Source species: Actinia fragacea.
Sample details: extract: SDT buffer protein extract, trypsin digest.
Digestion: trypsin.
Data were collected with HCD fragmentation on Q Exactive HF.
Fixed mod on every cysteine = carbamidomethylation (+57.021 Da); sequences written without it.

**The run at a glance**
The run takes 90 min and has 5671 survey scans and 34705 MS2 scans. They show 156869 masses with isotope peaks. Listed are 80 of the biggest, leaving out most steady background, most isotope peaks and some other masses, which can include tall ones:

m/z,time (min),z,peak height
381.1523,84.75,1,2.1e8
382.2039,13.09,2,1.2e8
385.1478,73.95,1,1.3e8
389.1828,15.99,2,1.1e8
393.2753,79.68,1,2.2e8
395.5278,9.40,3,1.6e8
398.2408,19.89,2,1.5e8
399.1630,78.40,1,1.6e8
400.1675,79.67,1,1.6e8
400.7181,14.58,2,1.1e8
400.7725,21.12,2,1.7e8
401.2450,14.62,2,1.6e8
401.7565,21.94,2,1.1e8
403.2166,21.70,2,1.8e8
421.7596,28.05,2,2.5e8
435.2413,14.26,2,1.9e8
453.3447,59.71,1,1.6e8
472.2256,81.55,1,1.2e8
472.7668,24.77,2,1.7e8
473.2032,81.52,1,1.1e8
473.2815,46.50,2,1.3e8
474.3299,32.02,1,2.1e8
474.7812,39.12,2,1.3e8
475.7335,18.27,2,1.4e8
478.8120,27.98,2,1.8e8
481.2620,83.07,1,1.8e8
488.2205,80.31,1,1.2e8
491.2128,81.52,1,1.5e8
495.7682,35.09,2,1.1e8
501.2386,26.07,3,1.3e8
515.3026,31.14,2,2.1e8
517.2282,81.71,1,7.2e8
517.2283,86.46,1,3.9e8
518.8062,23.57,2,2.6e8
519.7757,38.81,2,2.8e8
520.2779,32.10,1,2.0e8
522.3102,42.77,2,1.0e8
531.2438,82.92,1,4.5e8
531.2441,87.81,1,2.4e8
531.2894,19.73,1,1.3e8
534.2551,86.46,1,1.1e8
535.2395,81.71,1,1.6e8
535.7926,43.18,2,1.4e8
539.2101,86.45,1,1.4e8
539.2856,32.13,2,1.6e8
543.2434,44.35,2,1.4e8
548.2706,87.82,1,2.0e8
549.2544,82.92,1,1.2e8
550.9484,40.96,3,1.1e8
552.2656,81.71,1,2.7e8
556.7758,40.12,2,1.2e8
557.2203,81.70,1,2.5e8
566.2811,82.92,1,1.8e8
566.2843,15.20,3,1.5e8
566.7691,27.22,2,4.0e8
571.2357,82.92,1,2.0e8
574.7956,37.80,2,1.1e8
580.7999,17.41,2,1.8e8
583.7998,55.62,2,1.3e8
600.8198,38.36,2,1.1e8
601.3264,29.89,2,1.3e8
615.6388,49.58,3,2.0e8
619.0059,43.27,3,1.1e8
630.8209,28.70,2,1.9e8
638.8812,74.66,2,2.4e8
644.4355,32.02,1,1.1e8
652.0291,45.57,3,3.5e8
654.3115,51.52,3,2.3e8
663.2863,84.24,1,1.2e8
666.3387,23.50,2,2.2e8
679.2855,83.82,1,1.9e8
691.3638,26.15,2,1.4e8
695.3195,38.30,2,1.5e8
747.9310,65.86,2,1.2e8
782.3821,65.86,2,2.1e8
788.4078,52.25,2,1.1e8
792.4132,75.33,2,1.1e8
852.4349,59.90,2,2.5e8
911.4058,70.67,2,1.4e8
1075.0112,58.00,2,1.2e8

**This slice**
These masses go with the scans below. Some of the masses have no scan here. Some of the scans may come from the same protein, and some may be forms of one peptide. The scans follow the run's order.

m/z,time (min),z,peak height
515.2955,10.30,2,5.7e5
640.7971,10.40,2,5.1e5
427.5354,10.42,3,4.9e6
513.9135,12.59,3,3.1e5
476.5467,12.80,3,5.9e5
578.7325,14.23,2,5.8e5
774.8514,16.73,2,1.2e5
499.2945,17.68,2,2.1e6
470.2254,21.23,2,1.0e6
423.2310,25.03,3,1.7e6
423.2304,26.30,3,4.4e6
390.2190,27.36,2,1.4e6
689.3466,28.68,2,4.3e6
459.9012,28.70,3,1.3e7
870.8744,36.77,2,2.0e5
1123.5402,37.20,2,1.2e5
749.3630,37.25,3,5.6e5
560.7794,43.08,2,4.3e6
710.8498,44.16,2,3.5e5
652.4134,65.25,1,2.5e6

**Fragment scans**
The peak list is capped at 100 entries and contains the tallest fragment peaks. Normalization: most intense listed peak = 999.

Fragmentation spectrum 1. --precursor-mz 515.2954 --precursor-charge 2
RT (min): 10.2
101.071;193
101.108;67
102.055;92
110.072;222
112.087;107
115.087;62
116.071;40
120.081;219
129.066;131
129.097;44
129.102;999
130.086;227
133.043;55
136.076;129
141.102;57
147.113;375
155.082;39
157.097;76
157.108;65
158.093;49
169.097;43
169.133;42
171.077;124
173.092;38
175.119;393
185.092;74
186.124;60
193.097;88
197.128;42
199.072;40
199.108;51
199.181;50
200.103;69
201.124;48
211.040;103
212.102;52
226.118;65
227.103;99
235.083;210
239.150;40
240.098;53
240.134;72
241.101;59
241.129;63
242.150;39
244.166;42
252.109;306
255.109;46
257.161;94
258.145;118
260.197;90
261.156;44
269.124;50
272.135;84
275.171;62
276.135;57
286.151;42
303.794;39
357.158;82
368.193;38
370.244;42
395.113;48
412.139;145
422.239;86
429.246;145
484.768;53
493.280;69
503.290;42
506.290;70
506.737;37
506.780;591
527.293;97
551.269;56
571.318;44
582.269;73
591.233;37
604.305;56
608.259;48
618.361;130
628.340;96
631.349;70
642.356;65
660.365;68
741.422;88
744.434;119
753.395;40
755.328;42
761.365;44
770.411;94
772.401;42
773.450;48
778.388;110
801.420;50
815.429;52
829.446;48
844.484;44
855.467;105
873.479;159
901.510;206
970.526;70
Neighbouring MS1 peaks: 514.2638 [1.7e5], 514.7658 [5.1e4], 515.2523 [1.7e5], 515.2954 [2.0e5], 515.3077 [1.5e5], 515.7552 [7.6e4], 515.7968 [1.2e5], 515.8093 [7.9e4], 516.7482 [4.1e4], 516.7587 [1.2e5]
Best hit: REIQTLNR - 0.99
From: Rootletin-like isoform X2 (LOC116290534, A0A6P8HLA1, Actinia tenebrosa)
Peak identities: 506.78 is precursor-NH3++, 175.12 is y1, 101.07 is imm. Q, 873.48 is y7, 744.43 is y6, 112.09 is imm. R-NH3, 855.47 is b7, 527.29 is b4, 628.34 is b5, 102.06 is imm. E, 741.42 is b6, 272.14 is y2-NH3, 506.29 is precursor-H2O++, 631.35 is y5, 157.11 is y1-H2O, 269.12 is b2-NH3, 158.09 is y1-NH3, 286.15 is b2, 503.29 is y4
Looks chimeric with: NHCPVFQK, 2+, precursor 515.25. Ions: 147.11 is y1, 252.11 is b2, 275.17 is y2, 412.14 is b3, 422.24 is y3, 608.26 is b5, 618.36 is y5, 755.33 is b6, 778.39 is y6

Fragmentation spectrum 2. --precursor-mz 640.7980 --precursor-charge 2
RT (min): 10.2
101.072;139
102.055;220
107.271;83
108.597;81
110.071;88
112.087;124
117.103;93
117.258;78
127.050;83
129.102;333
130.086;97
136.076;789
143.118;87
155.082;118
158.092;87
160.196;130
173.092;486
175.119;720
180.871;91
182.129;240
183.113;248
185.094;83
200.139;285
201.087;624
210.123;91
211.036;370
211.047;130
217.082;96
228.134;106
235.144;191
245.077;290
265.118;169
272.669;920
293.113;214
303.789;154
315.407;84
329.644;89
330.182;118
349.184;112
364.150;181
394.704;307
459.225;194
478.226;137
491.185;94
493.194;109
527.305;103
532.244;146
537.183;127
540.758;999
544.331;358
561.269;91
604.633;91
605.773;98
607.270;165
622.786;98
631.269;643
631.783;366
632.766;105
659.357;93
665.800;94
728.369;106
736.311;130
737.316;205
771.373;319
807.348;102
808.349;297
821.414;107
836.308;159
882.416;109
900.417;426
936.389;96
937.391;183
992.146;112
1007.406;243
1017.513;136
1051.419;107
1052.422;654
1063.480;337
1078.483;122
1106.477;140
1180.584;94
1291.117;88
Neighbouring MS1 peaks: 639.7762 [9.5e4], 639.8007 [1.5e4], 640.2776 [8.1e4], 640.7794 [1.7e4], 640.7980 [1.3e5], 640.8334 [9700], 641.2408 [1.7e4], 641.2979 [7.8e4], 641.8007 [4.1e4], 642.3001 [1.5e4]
Best hit: AEYEEDNRVR - 0.99
From: Rootletin-like isoform X2 (LOC116290534, A0A6P8HLA1, Actinia tenebrosa)
Peak identities: 540.76 is y8++, 136.08 is imm. Y, 175.12 is y1, 201.09 is b2, 173.09 is a2, 900.42 is y7-NH3, 544.33 is y4, 1063.48 is y8-NH3, 771.37 is y6-NH3, 394.70 is y6++, 245.08 is internal ED, 1007.41 is b8, 102.06 is imm. E, 293.11 is internal EY, 459.23 is y7++, 364.15 is b3, 265.12 is internal EY-CO, 532.24 is y8-NH3++, 1106.48 is b9, 537.18 is internal YEED, 112.09 is imm. R-NH3, 1078.48 is a9, 330.18 is y5++, 493.19 is b4, 527.31 is y4-NH3, 217.08 is internal ED-CO, 659.36 is y5, 158.09 is y1-NH3

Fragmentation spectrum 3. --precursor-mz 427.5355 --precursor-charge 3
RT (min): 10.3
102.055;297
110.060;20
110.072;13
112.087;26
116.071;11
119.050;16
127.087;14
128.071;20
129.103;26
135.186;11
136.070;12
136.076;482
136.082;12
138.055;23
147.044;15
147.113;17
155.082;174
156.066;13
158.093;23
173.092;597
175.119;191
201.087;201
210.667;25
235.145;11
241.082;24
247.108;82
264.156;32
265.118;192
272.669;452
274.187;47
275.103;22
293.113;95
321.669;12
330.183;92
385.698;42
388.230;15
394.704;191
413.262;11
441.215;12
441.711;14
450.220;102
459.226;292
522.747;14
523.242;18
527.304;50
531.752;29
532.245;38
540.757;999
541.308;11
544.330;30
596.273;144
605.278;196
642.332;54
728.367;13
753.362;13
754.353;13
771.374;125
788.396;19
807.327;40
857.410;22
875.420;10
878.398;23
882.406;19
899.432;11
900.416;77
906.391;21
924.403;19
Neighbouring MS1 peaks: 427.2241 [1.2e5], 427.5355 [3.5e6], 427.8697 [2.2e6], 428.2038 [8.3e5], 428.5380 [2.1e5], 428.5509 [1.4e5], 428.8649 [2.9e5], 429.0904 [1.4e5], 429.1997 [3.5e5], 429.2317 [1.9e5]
The same neutral mass as scan 2, at another charge and at about the same time. Recurring here: that scan's b2, y1, y4, y5++, y6++, y7++ and y8++.
Best hit: AEYEEDNRVR - 0.99
From: Rootletin-like isoform X2 (LOC116290534, A0A6P8HLA1, Actinia tenebrosa)
Peak identities: 540.76 is y8++, 173.09 is a2, 136.08 is imm. Y, 272.67 is y4++, 102.06 is imm. E, 459.23 is y7++, 201.09 is b2, 605.28 is y9++, 265.12 is internal EY-CO, 394.70 is y6++, 175.12 is y1, 596.27 is y9-H2O++, 771.37 is y6-NH3, 450.22 is y7-H2O++, 293.11 is internal EY, 330.18 is y5++, 900.42 is y7-NH3, 642.33 is y5-NH3, 527.30 is y4-NH3, 274.19 is y2, 385.70 is y6-H2O++, 532.25 is y8-NH3++, 264.16 is y4-NH3++, 544.33 is y4, 531.75 is y8-H2O++, 112.09 is imm. R-NH3, 158.09 is y1-NH3, 275.10 is internal EY-H2O, 788.40 is y6, 321.67 is y5-NH3++, 413.26 is y3-NH3, 899.43 is y7-H2O

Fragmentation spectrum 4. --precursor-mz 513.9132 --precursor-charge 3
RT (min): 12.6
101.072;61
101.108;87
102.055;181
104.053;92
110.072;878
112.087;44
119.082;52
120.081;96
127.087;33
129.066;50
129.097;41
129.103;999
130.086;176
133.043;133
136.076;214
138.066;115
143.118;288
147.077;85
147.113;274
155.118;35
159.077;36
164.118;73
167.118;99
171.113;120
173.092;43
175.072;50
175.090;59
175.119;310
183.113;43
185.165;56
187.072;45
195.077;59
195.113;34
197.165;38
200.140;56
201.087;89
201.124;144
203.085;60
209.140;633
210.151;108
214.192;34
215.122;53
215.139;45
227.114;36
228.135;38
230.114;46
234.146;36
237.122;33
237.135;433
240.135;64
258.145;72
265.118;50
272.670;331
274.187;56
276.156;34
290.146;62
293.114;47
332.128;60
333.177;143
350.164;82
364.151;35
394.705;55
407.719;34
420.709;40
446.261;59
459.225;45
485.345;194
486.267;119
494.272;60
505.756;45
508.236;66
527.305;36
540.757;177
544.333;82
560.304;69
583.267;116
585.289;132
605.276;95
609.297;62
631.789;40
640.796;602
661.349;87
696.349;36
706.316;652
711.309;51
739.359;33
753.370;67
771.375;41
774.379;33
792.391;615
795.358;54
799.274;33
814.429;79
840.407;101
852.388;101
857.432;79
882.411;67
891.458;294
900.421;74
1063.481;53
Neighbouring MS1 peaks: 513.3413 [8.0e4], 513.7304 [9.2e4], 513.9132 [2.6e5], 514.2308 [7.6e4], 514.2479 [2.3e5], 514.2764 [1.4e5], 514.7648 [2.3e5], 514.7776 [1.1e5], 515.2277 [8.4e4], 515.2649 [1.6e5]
Compared with scan 3, the neutral mass is about 259.13 Da heavier. Shared peaks include scan 3's y1, y2, y4, y4++, y6++, y7++, y8++ and y9++.
Best hit: KMAEYEEDNRVR - 0.99
From: Rootletin-like isoform X2 (LOC116290534, A0A6P8HLA1, Actinia tenebrosa)
Peak identities: 706.32 is y11++, 640.80 is y10++, 272.67 is y4++, 175.12 is y1, 136.08 is imm. Y, 102.06 is imm. E, 540.76 is y8++, 605.28 is y9++, 104.05 is imm. M, 101.11 is a1, 544.33 is y4, 900.42 is y7-NH3, 508.24 is precursor-NH3+++, 332.13 is internal MAE, 274.19 is y2, 394.71 is y6++, 1063.48 is y8-NH3, 459.23 is y7++, 112.09 is imm. R-NH3, 771.38 is y6-NH3, 631.79 is y10-H2O++, 527.31 is y4-NH3, 364.15 is internal AEY
Looks chimeric with: HVMTNLGEK, 2+, precursor 514.76. Ions: 147.11 is y1, 237.14 is b2, 276.16 is y2, 333.18 is y3, 446.26 is y4, 560.30 is y5, 583.27 is b5, 661.35 is y6, 696.35 is b6, 753.37 is b7, 792.39 is y7, 882.41 is b8, 891.46 is y8

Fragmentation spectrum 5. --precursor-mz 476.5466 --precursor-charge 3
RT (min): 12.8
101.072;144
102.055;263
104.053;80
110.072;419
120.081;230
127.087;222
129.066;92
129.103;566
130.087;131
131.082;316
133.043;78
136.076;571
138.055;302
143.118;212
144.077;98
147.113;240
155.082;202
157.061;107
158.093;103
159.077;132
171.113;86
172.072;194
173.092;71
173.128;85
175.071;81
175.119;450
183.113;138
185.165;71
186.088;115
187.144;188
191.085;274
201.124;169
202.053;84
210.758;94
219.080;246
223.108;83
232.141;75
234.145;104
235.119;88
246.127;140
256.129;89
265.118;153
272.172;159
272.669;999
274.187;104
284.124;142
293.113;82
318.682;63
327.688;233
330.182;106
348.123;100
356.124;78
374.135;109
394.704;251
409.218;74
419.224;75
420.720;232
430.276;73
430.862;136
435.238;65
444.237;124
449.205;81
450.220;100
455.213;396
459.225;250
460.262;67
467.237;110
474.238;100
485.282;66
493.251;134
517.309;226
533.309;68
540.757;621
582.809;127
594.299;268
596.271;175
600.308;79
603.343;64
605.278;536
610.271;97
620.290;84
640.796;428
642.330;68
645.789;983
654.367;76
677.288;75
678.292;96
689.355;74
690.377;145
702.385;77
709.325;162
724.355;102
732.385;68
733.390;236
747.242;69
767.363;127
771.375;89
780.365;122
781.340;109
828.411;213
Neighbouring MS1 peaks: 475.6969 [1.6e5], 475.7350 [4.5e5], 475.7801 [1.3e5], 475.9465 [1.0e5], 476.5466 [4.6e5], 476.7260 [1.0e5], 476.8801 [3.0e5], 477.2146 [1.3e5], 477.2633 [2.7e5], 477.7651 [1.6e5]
Relative to scan 4, this peptide measures about 112.10 Da lighter. The peaks in common include that scan's y1, y2, y4++, y6++, y7++, y8++, y9++ and y10++.
Best hit: M[Oxidation]AEYEEDNRVR - 0.99
From: Rootletin-like isoform X2 (LOC116290534, A0A6P8HLA1, Actinia tenebrosa)
Peak identities: 272.67 is y4++, 540.76 is y8++, 136.08 is imm. Y, 605.28 is y9++, 175.12 is y1, 640.80 is y10++, 455.21 is precursor-CH4SO+++, 191.09 is a2, 102.06 is imm. E, 394.70 is y6++, 459.23 is y7++, 219.08 is b2, 155.08 is b2-CH4SO, 596.27 is y9-H2O++, 284.12 is b3-CH4SO, 330.18 is y5++, 274.19 is y2, 158.09 is y1-NH3, 450.22 is y7-H2O++, 348.12 is b3, 771.38 is y6-NH3, 104.05 is imm. M, 642.33 is y5-NH3

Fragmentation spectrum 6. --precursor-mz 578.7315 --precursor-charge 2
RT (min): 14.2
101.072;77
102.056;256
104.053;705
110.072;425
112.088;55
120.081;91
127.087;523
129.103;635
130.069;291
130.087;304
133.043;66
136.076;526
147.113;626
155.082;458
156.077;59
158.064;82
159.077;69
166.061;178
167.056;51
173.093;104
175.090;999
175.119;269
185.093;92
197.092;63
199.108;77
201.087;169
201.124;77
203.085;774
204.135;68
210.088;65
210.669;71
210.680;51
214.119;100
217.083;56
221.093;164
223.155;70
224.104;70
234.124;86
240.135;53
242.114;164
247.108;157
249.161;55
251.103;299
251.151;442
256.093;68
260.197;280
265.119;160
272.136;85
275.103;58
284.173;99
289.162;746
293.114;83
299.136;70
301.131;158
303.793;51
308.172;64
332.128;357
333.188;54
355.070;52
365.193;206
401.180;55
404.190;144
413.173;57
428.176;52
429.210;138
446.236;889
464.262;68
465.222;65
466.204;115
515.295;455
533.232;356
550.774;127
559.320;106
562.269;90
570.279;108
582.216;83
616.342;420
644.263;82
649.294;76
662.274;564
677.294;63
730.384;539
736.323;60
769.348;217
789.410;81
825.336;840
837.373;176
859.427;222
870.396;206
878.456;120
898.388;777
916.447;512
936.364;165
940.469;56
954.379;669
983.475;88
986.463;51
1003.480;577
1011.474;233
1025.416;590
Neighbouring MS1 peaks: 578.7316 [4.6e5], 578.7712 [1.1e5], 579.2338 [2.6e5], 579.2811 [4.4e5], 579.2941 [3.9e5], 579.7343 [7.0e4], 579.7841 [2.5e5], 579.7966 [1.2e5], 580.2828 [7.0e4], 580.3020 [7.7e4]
Best hit: MAEYEEDNR - 0.99
From: Rootletin-like isoform X2 (LOC116290534, A0A6P8HLA1, Actinia tenebrosa)
Peak identities: 175.09 is a2, 825.34 is y6, 203.09 is b2, 289.16 is y2, 104.05 is imm. M, 954.38 is y7, 1025.42 is y8, 662.27 is y5, 136.08 is imm. Y, 332.13 is b3, 533.23 is y4, 175.12 is y1, 102.06 is imm. E, 936.36 is y7-H2O, 404.19 is y3, 272.14 is y2-NH3, 644.26 is y5-H2O, 413.17 is y6++, 112.09 is imm. R-NH3

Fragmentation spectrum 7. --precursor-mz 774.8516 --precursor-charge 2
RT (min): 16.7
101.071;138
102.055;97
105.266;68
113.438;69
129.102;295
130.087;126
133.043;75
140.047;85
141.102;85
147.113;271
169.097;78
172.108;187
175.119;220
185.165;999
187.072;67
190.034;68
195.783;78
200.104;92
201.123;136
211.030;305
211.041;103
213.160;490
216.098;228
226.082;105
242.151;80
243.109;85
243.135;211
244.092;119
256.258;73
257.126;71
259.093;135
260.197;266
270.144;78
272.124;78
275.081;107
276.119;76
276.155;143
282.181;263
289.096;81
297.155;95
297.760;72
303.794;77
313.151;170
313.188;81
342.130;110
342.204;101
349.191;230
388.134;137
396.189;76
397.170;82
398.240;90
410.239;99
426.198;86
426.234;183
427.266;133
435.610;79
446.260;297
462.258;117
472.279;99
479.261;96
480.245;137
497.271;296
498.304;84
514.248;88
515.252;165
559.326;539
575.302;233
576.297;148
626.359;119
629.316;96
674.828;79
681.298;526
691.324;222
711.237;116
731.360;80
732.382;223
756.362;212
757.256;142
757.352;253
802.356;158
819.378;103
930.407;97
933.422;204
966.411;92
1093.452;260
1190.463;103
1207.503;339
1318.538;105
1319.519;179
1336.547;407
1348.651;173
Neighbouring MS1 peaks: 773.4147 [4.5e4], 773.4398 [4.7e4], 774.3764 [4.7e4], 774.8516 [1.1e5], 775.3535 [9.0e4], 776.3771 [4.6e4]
Best hit: VIENCNQDNSDLK - 0.99
From: Rootletin-like isoform X2 (LOC116290534, A0A6P8HLA1, Actinia tenebrosa)
Peak identities: 185.17 is a2, 213.16 is b2, 1336.55 is y11, 1207.50 is y10, 129.10 is y1-H2O, 147.11 is y1, 260.20 is y2, 1093.45 is y9, 691.32 is y6, 933.42 is y8, 1319.52 is y11-NH3, 802.36 is y7-NH3, 576.30 is y5, 101.07 is imm. Q, 130.09 is y1-NH3, 462.26 is y4, 1318.54 is y11-H2O, 1190.46 is y10-NH3, 819.38 is y7, 342.20 is b3, 102.06 is imm. E, 133.04 is imm. C(cam)

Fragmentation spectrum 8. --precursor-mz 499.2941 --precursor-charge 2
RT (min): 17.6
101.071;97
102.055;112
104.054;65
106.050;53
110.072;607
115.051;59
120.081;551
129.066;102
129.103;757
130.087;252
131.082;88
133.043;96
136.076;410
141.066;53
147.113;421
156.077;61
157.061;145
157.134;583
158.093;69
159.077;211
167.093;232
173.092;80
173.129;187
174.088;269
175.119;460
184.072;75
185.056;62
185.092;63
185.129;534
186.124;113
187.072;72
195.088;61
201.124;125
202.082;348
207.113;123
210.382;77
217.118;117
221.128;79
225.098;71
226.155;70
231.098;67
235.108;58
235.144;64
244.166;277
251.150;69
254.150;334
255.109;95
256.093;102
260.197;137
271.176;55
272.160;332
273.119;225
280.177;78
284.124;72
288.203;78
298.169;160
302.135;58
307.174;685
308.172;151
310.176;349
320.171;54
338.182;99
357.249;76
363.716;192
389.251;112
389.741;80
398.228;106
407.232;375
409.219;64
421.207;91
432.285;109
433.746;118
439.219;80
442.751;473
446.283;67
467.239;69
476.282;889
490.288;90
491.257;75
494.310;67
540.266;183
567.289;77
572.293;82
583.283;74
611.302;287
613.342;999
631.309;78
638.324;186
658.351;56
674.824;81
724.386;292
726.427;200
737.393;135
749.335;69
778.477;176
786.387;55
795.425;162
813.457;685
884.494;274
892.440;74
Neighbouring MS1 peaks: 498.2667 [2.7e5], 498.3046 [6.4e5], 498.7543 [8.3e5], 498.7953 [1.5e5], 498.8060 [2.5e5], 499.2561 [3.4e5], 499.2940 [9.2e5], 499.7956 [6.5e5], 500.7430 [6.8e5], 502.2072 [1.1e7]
Best hit: LASLHSTLR - 0.99
From: Rootletin-like isoform X2 (LOC116290534, A0A6P8HLA1, Actinia tenebrosa)
Peak identities: 613.34 is y5, 476.28 is y4, 307.17 is y5++, 813.46 is y7, 110.07 is imm. H, 157.13 is a2, 185.13 is b2, 442.75 is y8++, 175.12 is y1, 407.23 is y7++, 254.15 is b3-H2O, 272.16 is b3, 244.17 is a3, 884.49 is y8, 159.08 is internal AS, 726.43 is y6, 363.72 is y6++, 173.13 is internal SL-CO, 298.17 is y5-H2O++, 201.12 is internal SL, 433.75 is y8-H2O++, 389.25 is y3, 398.23 is y7-H2O++, 338.18 is internal SLH, 490.29 is precursor-H2O++, 131.08 is internal AS-CO, 288.20 is y2, 225.10 is internal HS, 158.09 is y1-NH3, 251.15 is internal LH, 409.22 is internal ASLH, 271.18 is y2-NH3, 320.17 is internal SLH-H2O, 141.07 is internal AS-H2O
Looks chimeric with: NSALATEYK, 2+, precursor 498.75. Ions: 147.11 is y1, 202.08 is b2, 273.12 is b3, 310.18 is y2, 439.22 is y3, 540.27 is y4, 611.30 is y5, 724.39 is y6, 795.43 is y7

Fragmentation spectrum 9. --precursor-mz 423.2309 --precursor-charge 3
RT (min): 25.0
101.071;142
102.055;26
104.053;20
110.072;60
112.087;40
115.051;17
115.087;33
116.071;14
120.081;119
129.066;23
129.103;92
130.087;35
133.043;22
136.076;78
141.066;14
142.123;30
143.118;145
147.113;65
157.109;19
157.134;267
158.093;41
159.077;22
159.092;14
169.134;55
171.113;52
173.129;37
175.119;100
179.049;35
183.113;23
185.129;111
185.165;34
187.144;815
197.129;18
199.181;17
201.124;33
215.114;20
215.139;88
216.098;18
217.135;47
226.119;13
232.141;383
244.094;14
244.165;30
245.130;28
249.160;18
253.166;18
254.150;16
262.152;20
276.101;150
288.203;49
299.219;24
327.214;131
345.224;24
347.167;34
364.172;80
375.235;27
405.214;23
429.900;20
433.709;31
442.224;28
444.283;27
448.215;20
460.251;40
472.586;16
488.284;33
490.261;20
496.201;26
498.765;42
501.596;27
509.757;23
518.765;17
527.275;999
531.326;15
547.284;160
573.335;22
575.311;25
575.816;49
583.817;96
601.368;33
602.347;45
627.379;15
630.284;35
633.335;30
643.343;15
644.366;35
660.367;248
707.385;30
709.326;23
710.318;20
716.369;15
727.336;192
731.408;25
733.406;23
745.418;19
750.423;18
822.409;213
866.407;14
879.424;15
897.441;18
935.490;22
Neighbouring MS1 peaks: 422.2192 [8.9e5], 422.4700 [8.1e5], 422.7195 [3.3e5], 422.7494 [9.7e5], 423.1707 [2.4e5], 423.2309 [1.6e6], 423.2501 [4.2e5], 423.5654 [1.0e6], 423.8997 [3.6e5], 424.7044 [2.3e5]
Best hit: TLGIRPPGEN[Deamidated]GR - 0.99
From: Rootletin-like isoform X2 (LOC116290534, A0A6P8HLA1, Actinia tenebrosa)
Peak identities: 527.28 is y10++, 187.14 is a2, 232.14 is y2, 727.34 is y7, 547.28 is b11++, 143.12 is internal LG-CO, 327.21 is internal GIR, 175.12 is y1, 583.82 is y11++, 215.14 is b2, 364.17 is y7++, 171.11 is internal LG, 498.77 is y9++, 158.09 is y1-NH3, 112.09 is imm. R-NH3, 630.28 is y6, 347.17 is y3, 433.71 is y8-NH3++, 244.17 is a3, 442.22 is y8++, 496.20 is internal PPGEN[Deamidated], 102.06 is imm. E, 709.33 is y7-H2O, 215.11 is y2-NH3, 157.11 is y1-H2O, 197.13 is b2-H2O, 254.15 is b3-H2O, 866.41 is y8-NH3

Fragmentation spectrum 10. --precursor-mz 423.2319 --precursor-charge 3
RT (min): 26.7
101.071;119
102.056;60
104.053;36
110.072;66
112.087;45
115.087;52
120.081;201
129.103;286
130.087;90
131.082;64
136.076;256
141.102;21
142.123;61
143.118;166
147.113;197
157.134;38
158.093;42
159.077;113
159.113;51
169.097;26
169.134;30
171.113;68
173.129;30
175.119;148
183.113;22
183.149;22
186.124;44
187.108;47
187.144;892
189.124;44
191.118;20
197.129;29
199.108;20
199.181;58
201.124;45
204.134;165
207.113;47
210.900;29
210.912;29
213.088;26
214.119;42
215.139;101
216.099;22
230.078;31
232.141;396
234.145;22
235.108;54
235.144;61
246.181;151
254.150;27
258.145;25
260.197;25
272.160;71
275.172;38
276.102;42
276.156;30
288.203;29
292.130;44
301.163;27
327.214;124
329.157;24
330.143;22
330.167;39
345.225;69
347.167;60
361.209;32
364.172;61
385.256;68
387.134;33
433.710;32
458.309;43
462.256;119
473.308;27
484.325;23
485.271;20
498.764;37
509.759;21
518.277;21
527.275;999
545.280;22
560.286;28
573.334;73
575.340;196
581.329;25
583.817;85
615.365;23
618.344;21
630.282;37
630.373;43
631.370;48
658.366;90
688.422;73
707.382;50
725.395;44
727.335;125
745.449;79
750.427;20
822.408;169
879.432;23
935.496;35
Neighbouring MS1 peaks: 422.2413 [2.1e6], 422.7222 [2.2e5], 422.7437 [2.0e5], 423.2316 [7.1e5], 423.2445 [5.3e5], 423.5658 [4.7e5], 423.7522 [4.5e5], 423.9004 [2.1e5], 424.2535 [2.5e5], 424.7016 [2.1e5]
The same precursor as scan 9, but 2 min later. Recurring here: that scan's y2, y3, y6, y7, y7++, y9++, y10++ and y11++.
Best hit: TLGIRPPGEN[Deamidated]GR - 0.99
From: Rootletin-like isoform X2 (LOC116290534, A0A6P8HLA1, Actinia tenebrosa)
Peak identities: 527.28 is y10++, 187.14 is a2, 232.14 is y2, 175.12 is y1, 727.34 is y7, 327.21 is internal GIR, 215.14 is b2, 583.82 is y11++, 272.16 is b3, 364.17 is y7++, 347.17 is y3, 102.06 is imm. E, 112.09 is imm. R-NH3, 158.09 is y1-NH3, 630.28 is y6, 498.76 is y9++, 433.71 is y8-NH3++, 197.13 is b2-H2O, 254.15 is b3-H2O, 329.16 is y3-H2O, 330.14 is y3-NH3

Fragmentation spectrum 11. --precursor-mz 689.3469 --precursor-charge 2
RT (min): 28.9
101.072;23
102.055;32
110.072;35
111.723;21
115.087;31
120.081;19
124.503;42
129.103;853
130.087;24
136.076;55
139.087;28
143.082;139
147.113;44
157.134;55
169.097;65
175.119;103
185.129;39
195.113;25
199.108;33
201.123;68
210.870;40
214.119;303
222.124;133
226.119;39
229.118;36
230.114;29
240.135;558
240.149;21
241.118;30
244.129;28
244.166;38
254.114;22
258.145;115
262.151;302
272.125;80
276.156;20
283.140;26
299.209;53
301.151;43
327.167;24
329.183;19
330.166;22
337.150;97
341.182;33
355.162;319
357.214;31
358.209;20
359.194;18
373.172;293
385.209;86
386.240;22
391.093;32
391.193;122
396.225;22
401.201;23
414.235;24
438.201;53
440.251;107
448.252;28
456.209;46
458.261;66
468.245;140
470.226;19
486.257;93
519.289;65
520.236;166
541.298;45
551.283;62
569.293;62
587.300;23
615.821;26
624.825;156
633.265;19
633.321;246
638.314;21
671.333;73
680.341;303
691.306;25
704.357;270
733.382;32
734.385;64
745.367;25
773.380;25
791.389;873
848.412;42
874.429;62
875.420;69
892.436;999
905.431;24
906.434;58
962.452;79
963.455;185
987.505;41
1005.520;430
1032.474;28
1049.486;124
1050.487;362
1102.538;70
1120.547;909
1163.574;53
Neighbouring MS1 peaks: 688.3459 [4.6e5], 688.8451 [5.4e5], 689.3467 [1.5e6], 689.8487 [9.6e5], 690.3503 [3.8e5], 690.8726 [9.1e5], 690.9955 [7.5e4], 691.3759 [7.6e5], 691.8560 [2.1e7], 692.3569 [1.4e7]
Best hit: EKDLTSALEESR - 0.99
From: Rootletin-like isoform X2 (LOC116290534, A0A6P8HLA1, Actinia tenebrosa)
Peak identities: 892.44 is y8, 1120.55 is y10, 791.39 is y7, 240.14 is b2-H2O, 1005.52 is y9, 355.16 is b3-H2O, 680.34 is precursor-H2O++, 262.15 is y2, 373.17 is b3, 704.36 is y6, 633.32 is y5, 520.24 is y4, 624.83 is y11++, 468.25 is b4-H2O, 391.19 is y3, 258.15 is b2, 175.12 is y1, 486.26 is b4, 1102.54 is y10-H2O, 201.12 is internal DL-CO, 458.26 is a4, 874.43 is y8-H2O, 569.29 is b5-H2O, 157.13 is internal AL-CO, 987.51 is b9, 185.13 is internal AL, 229.12 is internal DL, 102.06 is a1, 357.21 is internal KDL, 241.12 is b2-NH3, 244.13 is internal KD, 615.82 is y11-H2O++, 745.37 is b7, 773.38 is y7-H2O, 587.30 is b5, 401.20 is internal SALE, 330.17 is internal DLT
Looks chimeric with: AAALSGGDVDASVSR, 2+, precursor 688.34. Ions: 143.08 is b2, 214.12 is b3, 414.24 is b5, 448.25 is y4, 519.29 is y5, 733.38 is y7, 848.41 is y8, 905.43 is y9, 962.45 is y10, 1049.49 is y11

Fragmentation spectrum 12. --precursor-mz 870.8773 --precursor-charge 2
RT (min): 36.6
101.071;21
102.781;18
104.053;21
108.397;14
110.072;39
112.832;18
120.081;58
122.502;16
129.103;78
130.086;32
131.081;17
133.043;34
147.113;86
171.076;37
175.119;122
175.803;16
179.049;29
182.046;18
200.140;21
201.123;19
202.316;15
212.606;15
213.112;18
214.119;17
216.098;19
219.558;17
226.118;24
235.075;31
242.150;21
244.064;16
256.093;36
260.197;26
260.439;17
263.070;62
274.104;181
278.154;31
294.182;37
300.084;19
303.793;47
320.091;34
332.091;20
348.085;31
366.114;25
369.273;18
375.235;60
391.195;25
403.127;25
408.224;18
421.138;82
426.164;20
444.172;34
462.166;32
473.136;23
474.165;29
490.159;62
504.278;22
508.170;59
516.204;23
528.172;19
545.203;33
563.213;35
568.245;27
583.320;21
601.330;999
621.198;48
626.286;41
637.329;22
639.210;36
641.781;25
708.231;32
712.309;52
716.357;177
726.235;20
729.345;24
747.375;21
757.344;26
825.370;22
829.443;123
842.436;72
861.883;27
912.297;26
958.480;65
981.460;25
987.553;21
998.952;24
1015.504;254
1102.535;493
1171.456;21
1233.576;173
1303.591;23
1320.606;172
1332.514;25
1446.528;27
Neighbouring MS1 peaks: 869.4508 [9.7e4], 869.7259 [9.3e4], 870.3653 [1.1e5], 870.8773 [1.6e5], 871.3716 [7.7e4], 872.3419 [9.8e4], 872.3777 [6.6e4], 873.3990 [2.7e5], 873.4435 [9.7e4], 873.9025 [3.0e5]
Best hit: TGDM[Oxidation]SMSGEIDPETVR - 0.99
From: Rootletin-like isoform X2 (LOC116290534, A0A6P8HLA1, Actinia tenebrosa)
Peak identities: 601.33 is y5, 1102.54 is y10, 1015.50 is y9, 274.10 is b3, 716.36 is y6, 1233.58 is y11, 1320.61 is y12, 829.44 is y7, 175.12 is y1, 421.14 is b4, 958.48 is y8, 490.16 is b5-H2O, 263.07 is internal DM[Oxidation], 375.24 is y3, 508.17 is b5, 621.20 is b6-H2O, 256.09 is b3-H2O, 639.21 is b6, 444.17 is b5-CH4SO, 320.09 is internal GDM[Oxidation], 708.23 is b7-H2O, 235.08 is internal M[Oxidation]S, 366.11 is internal M[Oxidation]SM, 403.13 is b4-H2O, 1303.59 is y12-NH3, 504.28 is y4, 583.32 is y5-H2O, 104.05 is imm. M, 726.24 is b7, 201.12 is internal TV, 131.08 is a2

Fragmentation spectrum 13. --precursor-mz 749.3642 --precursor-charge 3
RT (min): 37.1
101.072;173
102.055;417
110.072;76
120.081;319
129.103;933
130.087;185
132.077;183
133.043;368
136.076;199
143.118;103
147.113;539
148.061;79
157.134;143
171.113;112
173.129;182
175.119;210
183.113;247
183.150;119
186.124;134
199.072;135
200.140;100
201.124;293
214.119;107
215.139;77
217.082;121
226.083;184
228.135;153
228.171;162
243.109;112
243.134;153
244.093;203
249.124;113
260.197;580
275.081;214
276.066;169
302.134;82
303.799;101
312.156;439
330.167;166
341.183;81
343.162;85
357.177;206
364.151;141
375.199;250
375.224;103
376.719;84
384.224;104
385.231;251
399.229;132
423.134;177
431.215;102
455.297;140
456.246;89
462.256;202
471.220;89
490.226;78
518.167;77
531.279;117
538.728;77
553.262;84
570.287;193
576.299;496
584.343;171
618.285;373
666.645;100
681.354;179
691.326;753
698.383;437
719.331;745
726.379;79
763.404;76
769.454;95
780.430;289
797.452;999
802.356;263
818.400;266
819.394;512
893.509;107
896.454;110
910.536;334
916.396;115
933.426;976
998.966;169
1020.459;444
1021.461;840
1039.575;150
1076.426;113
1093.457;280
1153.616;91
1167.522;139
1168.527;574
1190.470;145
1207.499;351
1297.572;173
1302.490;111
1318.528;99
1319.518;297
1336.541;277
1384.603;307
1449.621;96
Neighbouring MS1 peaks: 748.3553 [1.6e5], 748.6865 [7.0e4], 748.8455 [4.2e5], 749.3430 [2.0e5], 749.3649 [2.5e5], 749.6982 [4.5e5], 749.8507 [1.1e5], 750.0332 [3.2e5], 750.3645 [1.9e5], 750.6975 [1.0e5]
Against scan 7, the neutral mass is about 697.38 Da heavier. Recurring here: that scan's y2, y4, y5, y6, y8, y9, y10 and y11. Moved by the same mass: scan 7's b2 to 910.54 (b8 here), b3 to 1039.58 (b9 here).
Best hit: VKNLENVIENCNQDNSDLK - 0.99
From: Rootletin-like isoform X2 (LOC116290534, A0A6P8HLA1, Actinia tenebrosa)
Peak identities: 797.45 is b7, 933.43 is y8, 129.10 is y1-H2O, 691.33 is y6, 260.20 is y2, 147.11 is y1, 576.30 is y5, 698.38 is b6, 102.06 is imm. E, 133.04 is imm. C(cam), 1207.50 is y10, 910.54 is b8, 1319.52 is y11-NH3, 780.43 is b7-NH3, 1093.46 is y9, 1336.54 is y11, 802.36 is y7-NH3, 275.08 is internal NC, 357.18 is internal NLE, 244.09 is internal EN, 462.26 is y4, 130.09 is y1-NH3, 226.08 is internal EN-H2O, 681.35 is b6-NH3, 101.07 is imm. Q, 584.34 is b5, 228.17 is b2, 228.14 is internal NL, 243.13 is internal LE, 1039.58 is b9, 1190.47 is y10-NH3, 455.30 is b4, 186.12 is internal NV-CO, 399.23 is b7++, 916.40 is y8-NH3, 1076.43 is y9-NH3, 243.11 is internal NQ, 893.51 is b8-NH3, 214.12 is internal NV, 375.22 is y3, 200.14 is internal NL-CO, 1318.53 is y11-H2O, 1449.62 is y12, 769.45 is a7, 1153.62 is b10, 471.22 is internal NLEN, 456.25 is internal LENV, 343.16 is internal ENV, 341.18 is b6-NH3++, 215.14 is internal LE-CO, 518.17 is internal ENCN

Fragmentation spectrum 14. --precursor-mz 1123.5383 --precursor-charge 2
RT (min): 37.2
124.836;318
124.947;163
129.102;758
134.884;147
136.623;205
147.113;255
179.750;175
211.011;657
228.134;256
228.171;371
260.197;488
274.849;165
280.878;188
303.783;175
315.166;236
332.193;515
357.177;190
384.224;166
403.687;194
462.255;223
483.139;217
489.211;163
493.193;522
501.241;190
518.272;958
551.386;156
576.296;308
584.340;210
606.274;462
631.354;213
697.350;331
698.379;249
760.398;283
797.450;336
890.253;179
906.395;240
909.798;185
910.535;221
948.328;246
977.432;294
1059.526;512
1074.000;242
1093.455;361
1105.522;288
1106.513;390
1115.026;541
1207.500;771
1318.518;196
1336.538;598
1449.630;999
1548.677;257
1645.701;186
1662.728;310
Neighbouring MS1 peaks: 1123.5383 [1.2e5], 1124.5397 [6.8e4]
The same neutral mass as scan 13, in a different charge state and at about the same time. Recurring here: scan 13's y1, y2, y4, y5, y9, y10, y11 and y12.
Best hit: VKNLENVIENCNQDNSDLK - 0.99
From: Rootletin-like isoform X2 (LOC116290534, A0A6P8HLA1, Actinia tenebrosa)
Peak identities: 1449.63 is y12, 1207.50 is y10, 129.10 is y1-H2O, 1336.54 is y11, 1115.03 is precursor-NH3++, 260.20 is y2, 228.17 is b2, 1093.46 is y9, 797.45 is b7, 1662.73 is y14, 576.30 is y5, 1548.68 is y13, 228.13 is internal NL, 147.11 is y1, 698.38 is b6, 1074.00 is y18++, 462.26 is y4, 910.54 is b8, 584.34 is b5, 1318.52 is y11-H2O, 357.18 is internal NLE, 1645.70 is y14-NH3

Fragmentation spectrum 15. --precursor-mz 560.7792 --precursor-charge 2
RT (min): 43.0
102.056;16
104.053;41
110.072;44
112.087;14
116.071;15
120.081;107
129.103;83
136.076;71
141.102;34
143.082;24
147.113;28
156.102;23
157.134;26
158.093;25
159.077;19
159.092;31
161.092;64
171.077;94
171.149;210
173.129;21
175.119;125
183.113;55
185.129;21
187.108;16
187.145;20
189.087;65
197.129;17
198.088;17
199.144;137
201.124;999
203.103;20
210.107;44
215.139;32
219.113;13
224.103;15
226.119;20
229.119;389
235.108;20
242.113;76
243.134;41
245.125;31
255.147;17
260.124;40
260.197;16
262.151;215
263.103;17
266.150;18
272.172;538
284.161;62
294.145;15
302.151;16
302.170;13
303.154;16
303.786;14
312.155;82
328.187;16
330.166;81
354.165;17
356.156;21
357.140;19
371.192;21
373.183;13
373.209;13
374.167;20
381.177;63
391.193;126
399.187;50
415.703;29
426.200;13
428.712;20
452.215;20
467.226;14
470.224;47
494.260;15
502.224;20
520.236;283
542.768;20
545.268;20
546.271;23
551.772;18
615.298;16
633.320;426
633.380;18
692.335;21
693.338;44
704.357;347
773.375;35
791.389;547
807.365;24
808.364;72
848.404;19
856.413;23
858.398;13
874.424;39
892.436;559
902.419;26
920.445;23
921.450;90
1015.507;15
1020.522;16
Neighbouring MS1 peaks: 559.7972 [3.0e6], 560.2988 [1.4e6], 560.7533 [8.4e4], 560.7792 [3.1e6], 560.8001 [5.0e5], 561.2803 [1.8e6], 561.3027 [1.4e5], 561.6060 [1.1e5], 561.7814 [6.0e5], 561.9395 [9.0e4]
Against scan 11, the neutral mass is about 257.14 Da lighter. The peaks in common include scan 11's y1, y2, y3, y4, y5, y6, y7 and y8. Shifted by that mass: that scan's b4 to 229.12 (b2 here), b5 to 330.17 (b3 here).
Best hit: DLTSALEESR - 0.99
From: Rootletin-like isoform X2 (LOC116290534, A0A6P8HLA1, Actinia tenebrosa)
Peak identities: 201.12 is a2, 892.44 is y8, 791.39 is y7, 633.32 is y5, 229.12 is b2, 704.36 is y6, 520.24 is y4, 262.15 is y2, 391.19 is y3, 175.12 is y1, 171.08 is internal TS-H2O, 312.16 is b3-H2O, 330.17 is b3, 242.11 is internal TSA-H2O, 189.09 is internal TS, 161.09 is internal TS-CO, 399.19 is b4-H2O, 470.22 is b5-H2O, 243.13 is internal LE, 260.12 is internal TSA, 874.42 is y8-H2O, 773.38 is y7-H2O, 215.14 is internal LT, 245.13 is y2-NH3, 157.13 is internal AL-CO, 158.09 is y1-NH3, 185.13 is internal AL, 502.22 is y4-H2O, 187.15 is internal LT-CO, 374.17 is y3-NH3, 159.08 is internal SA, 551.77 is precursor-H2O++, 197.13 is internal LT-H2O, 102.06 is imm. E, 494.26 is y9-H2O++, 112.09 is imm. R-NH3, 302.17 is a3, 373.21 is internal LTSA, 373.18 is y3-H2O

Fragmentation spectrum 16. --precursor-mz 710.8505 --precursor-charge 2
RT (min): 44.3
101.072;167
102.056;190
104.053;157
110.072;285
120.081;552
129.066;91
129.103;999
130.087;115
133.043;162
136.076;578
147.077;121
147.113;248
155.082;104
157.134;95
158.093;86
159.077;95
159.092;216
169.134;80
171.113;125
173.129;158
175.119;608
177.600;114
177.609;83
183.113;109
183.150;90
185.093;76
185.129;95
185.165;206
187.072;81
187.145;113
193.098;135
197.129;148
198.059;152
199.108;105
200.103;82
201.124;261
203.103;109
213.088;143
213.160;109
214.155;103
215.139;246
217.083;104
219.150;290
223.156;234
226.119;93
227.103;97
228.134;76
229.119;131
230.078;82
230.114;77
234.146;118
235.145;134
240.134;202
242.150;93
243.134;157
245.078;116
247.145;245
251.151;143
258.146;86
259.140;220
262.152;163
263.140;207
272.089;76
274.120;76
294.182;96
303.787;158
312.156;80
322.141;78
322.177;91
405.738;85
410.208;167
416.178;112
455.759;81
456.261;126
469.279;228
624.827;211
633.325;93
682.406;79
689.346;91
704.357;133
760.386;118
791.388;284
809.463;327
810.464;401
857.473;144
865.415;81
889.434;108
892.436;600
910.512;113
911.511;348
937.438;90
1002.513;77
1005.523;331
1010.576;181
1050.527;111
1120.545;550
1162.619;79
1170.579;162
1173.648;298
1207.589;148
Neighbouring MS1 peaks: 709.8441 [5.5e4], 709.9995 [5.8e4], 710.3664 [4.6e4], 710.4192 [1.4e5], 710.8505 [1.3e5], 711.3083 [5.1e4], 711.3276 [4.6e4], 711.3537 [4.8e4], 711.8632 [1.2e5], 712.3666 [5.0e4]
Relative to scan 11, the neutral mass is about 43.01 Da heavier. Shared peaks include scan 11's y2, y5, y6, y7, y8, y9, y10 and y11++. Shifted by that mass: scan 11's b3 to 416.18.
Best hit: [Carbamyl]-EKDLTSALEESR - 0.90
From: Rootletin-like isoform X2 (LOC116290534, A0A6P8HLA1, Actinia tenebrosa)
Peak identities: 175.12 is y1, 892.44 is y8, 1120.55 is y10, 1005.52 is y9, 791.39 is y7, 624.83 is y11++, 102.06 is imm. E, 262.15 is y2, 704.36 is y6, 416.18 is b3, 633.33 is y5, 158.09 is y1-NH3

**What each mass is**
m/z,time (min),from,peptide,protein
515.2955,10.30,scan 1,REIQTLNR,Rootletin-like isoform X2 (A0A6P8HLA1)
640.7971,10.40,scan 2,AEYEEDNRVR,Rootletin-like isoform X2 (A0A6P8HLA1)
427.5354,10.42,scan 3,AEYEEDNRVR,Rootletin-like isoform X2 (A0A6P8HLA1)
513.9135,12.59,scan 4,KMAEYEEDNRVR,Rootletin-like isoform X2 (A0A6P8HLA1)
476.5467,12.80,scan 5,M[Oxidation]AEYEEDNRVR,Rootletin-like isoform X2 (A0A6P8HLA1)
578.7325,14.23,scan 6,MAEYEEDNR,Rootletin-like isoform X2 (A0A6P8HLA1)
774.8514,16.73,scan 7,VIENCNQDNSDLK,Rootletin-like isoform X2 (A0A6P8HLA1)
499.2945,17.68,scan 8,LASLHSTLR,Rootletin-like isoform X2 (A0A6P8HLA1)
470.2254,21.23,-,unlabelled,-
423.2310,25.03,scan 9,TLGIRPPGEN[Deamidated]GR,Rootletin-like isoform X2 (A0A6P8HLA1)
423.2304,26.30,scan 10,TLGIRPPGEN[Deamidated]GR,Rootletin-like isoform X2 (A0A6P8HLA1)
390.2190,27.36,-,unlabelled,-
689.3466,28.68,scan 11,EKDLTSALEESR,Rootletin-like isoform X2 (A0A6P8HLA1)
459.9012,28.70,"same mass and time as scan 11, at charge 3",EKDLTSALEESR,Rootletin-like isoform X2 (A0A6P8HLA1)
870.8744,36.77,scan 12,TGDM[Oxidation]SMSGEIDPETVR,Rootletin-like isoform X2 (A0A6P8HLA1)
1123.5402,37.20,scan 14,VKNLENVIENCNQDNSDLK,Rootletin-like isoform X2 (A0A6P8HLA1)
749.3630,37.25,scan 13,VKNLENVIENCNQDNSDLK,Rootletin-like isoform X2 (A0A6P8HLA1)
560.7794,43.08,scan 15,DLTSALEESR,Rootletin-like isoform X2 (A0A6P8HLA1)
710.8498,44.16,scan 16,[Carbamyl]-EKDLTSALEESR,Rootletin-like isoform X2 (A0A6P8HLA1)
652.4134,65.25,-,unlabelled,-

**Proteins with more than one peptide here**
- Scans 1, 2, 3, 4, 5, 6, 7, 8, 9, 10, 11, 12, 13, 14, 15 and 16: 12 peptides of Rootletin-like isoform X2 (LOC116290534, A0A6P8HLA1, Actinia tenebrosa). These scans cover residues 1372-1403, 1413-1431, 1462-1470, 1472-1483 and 1535-1550 of its 2150 residues.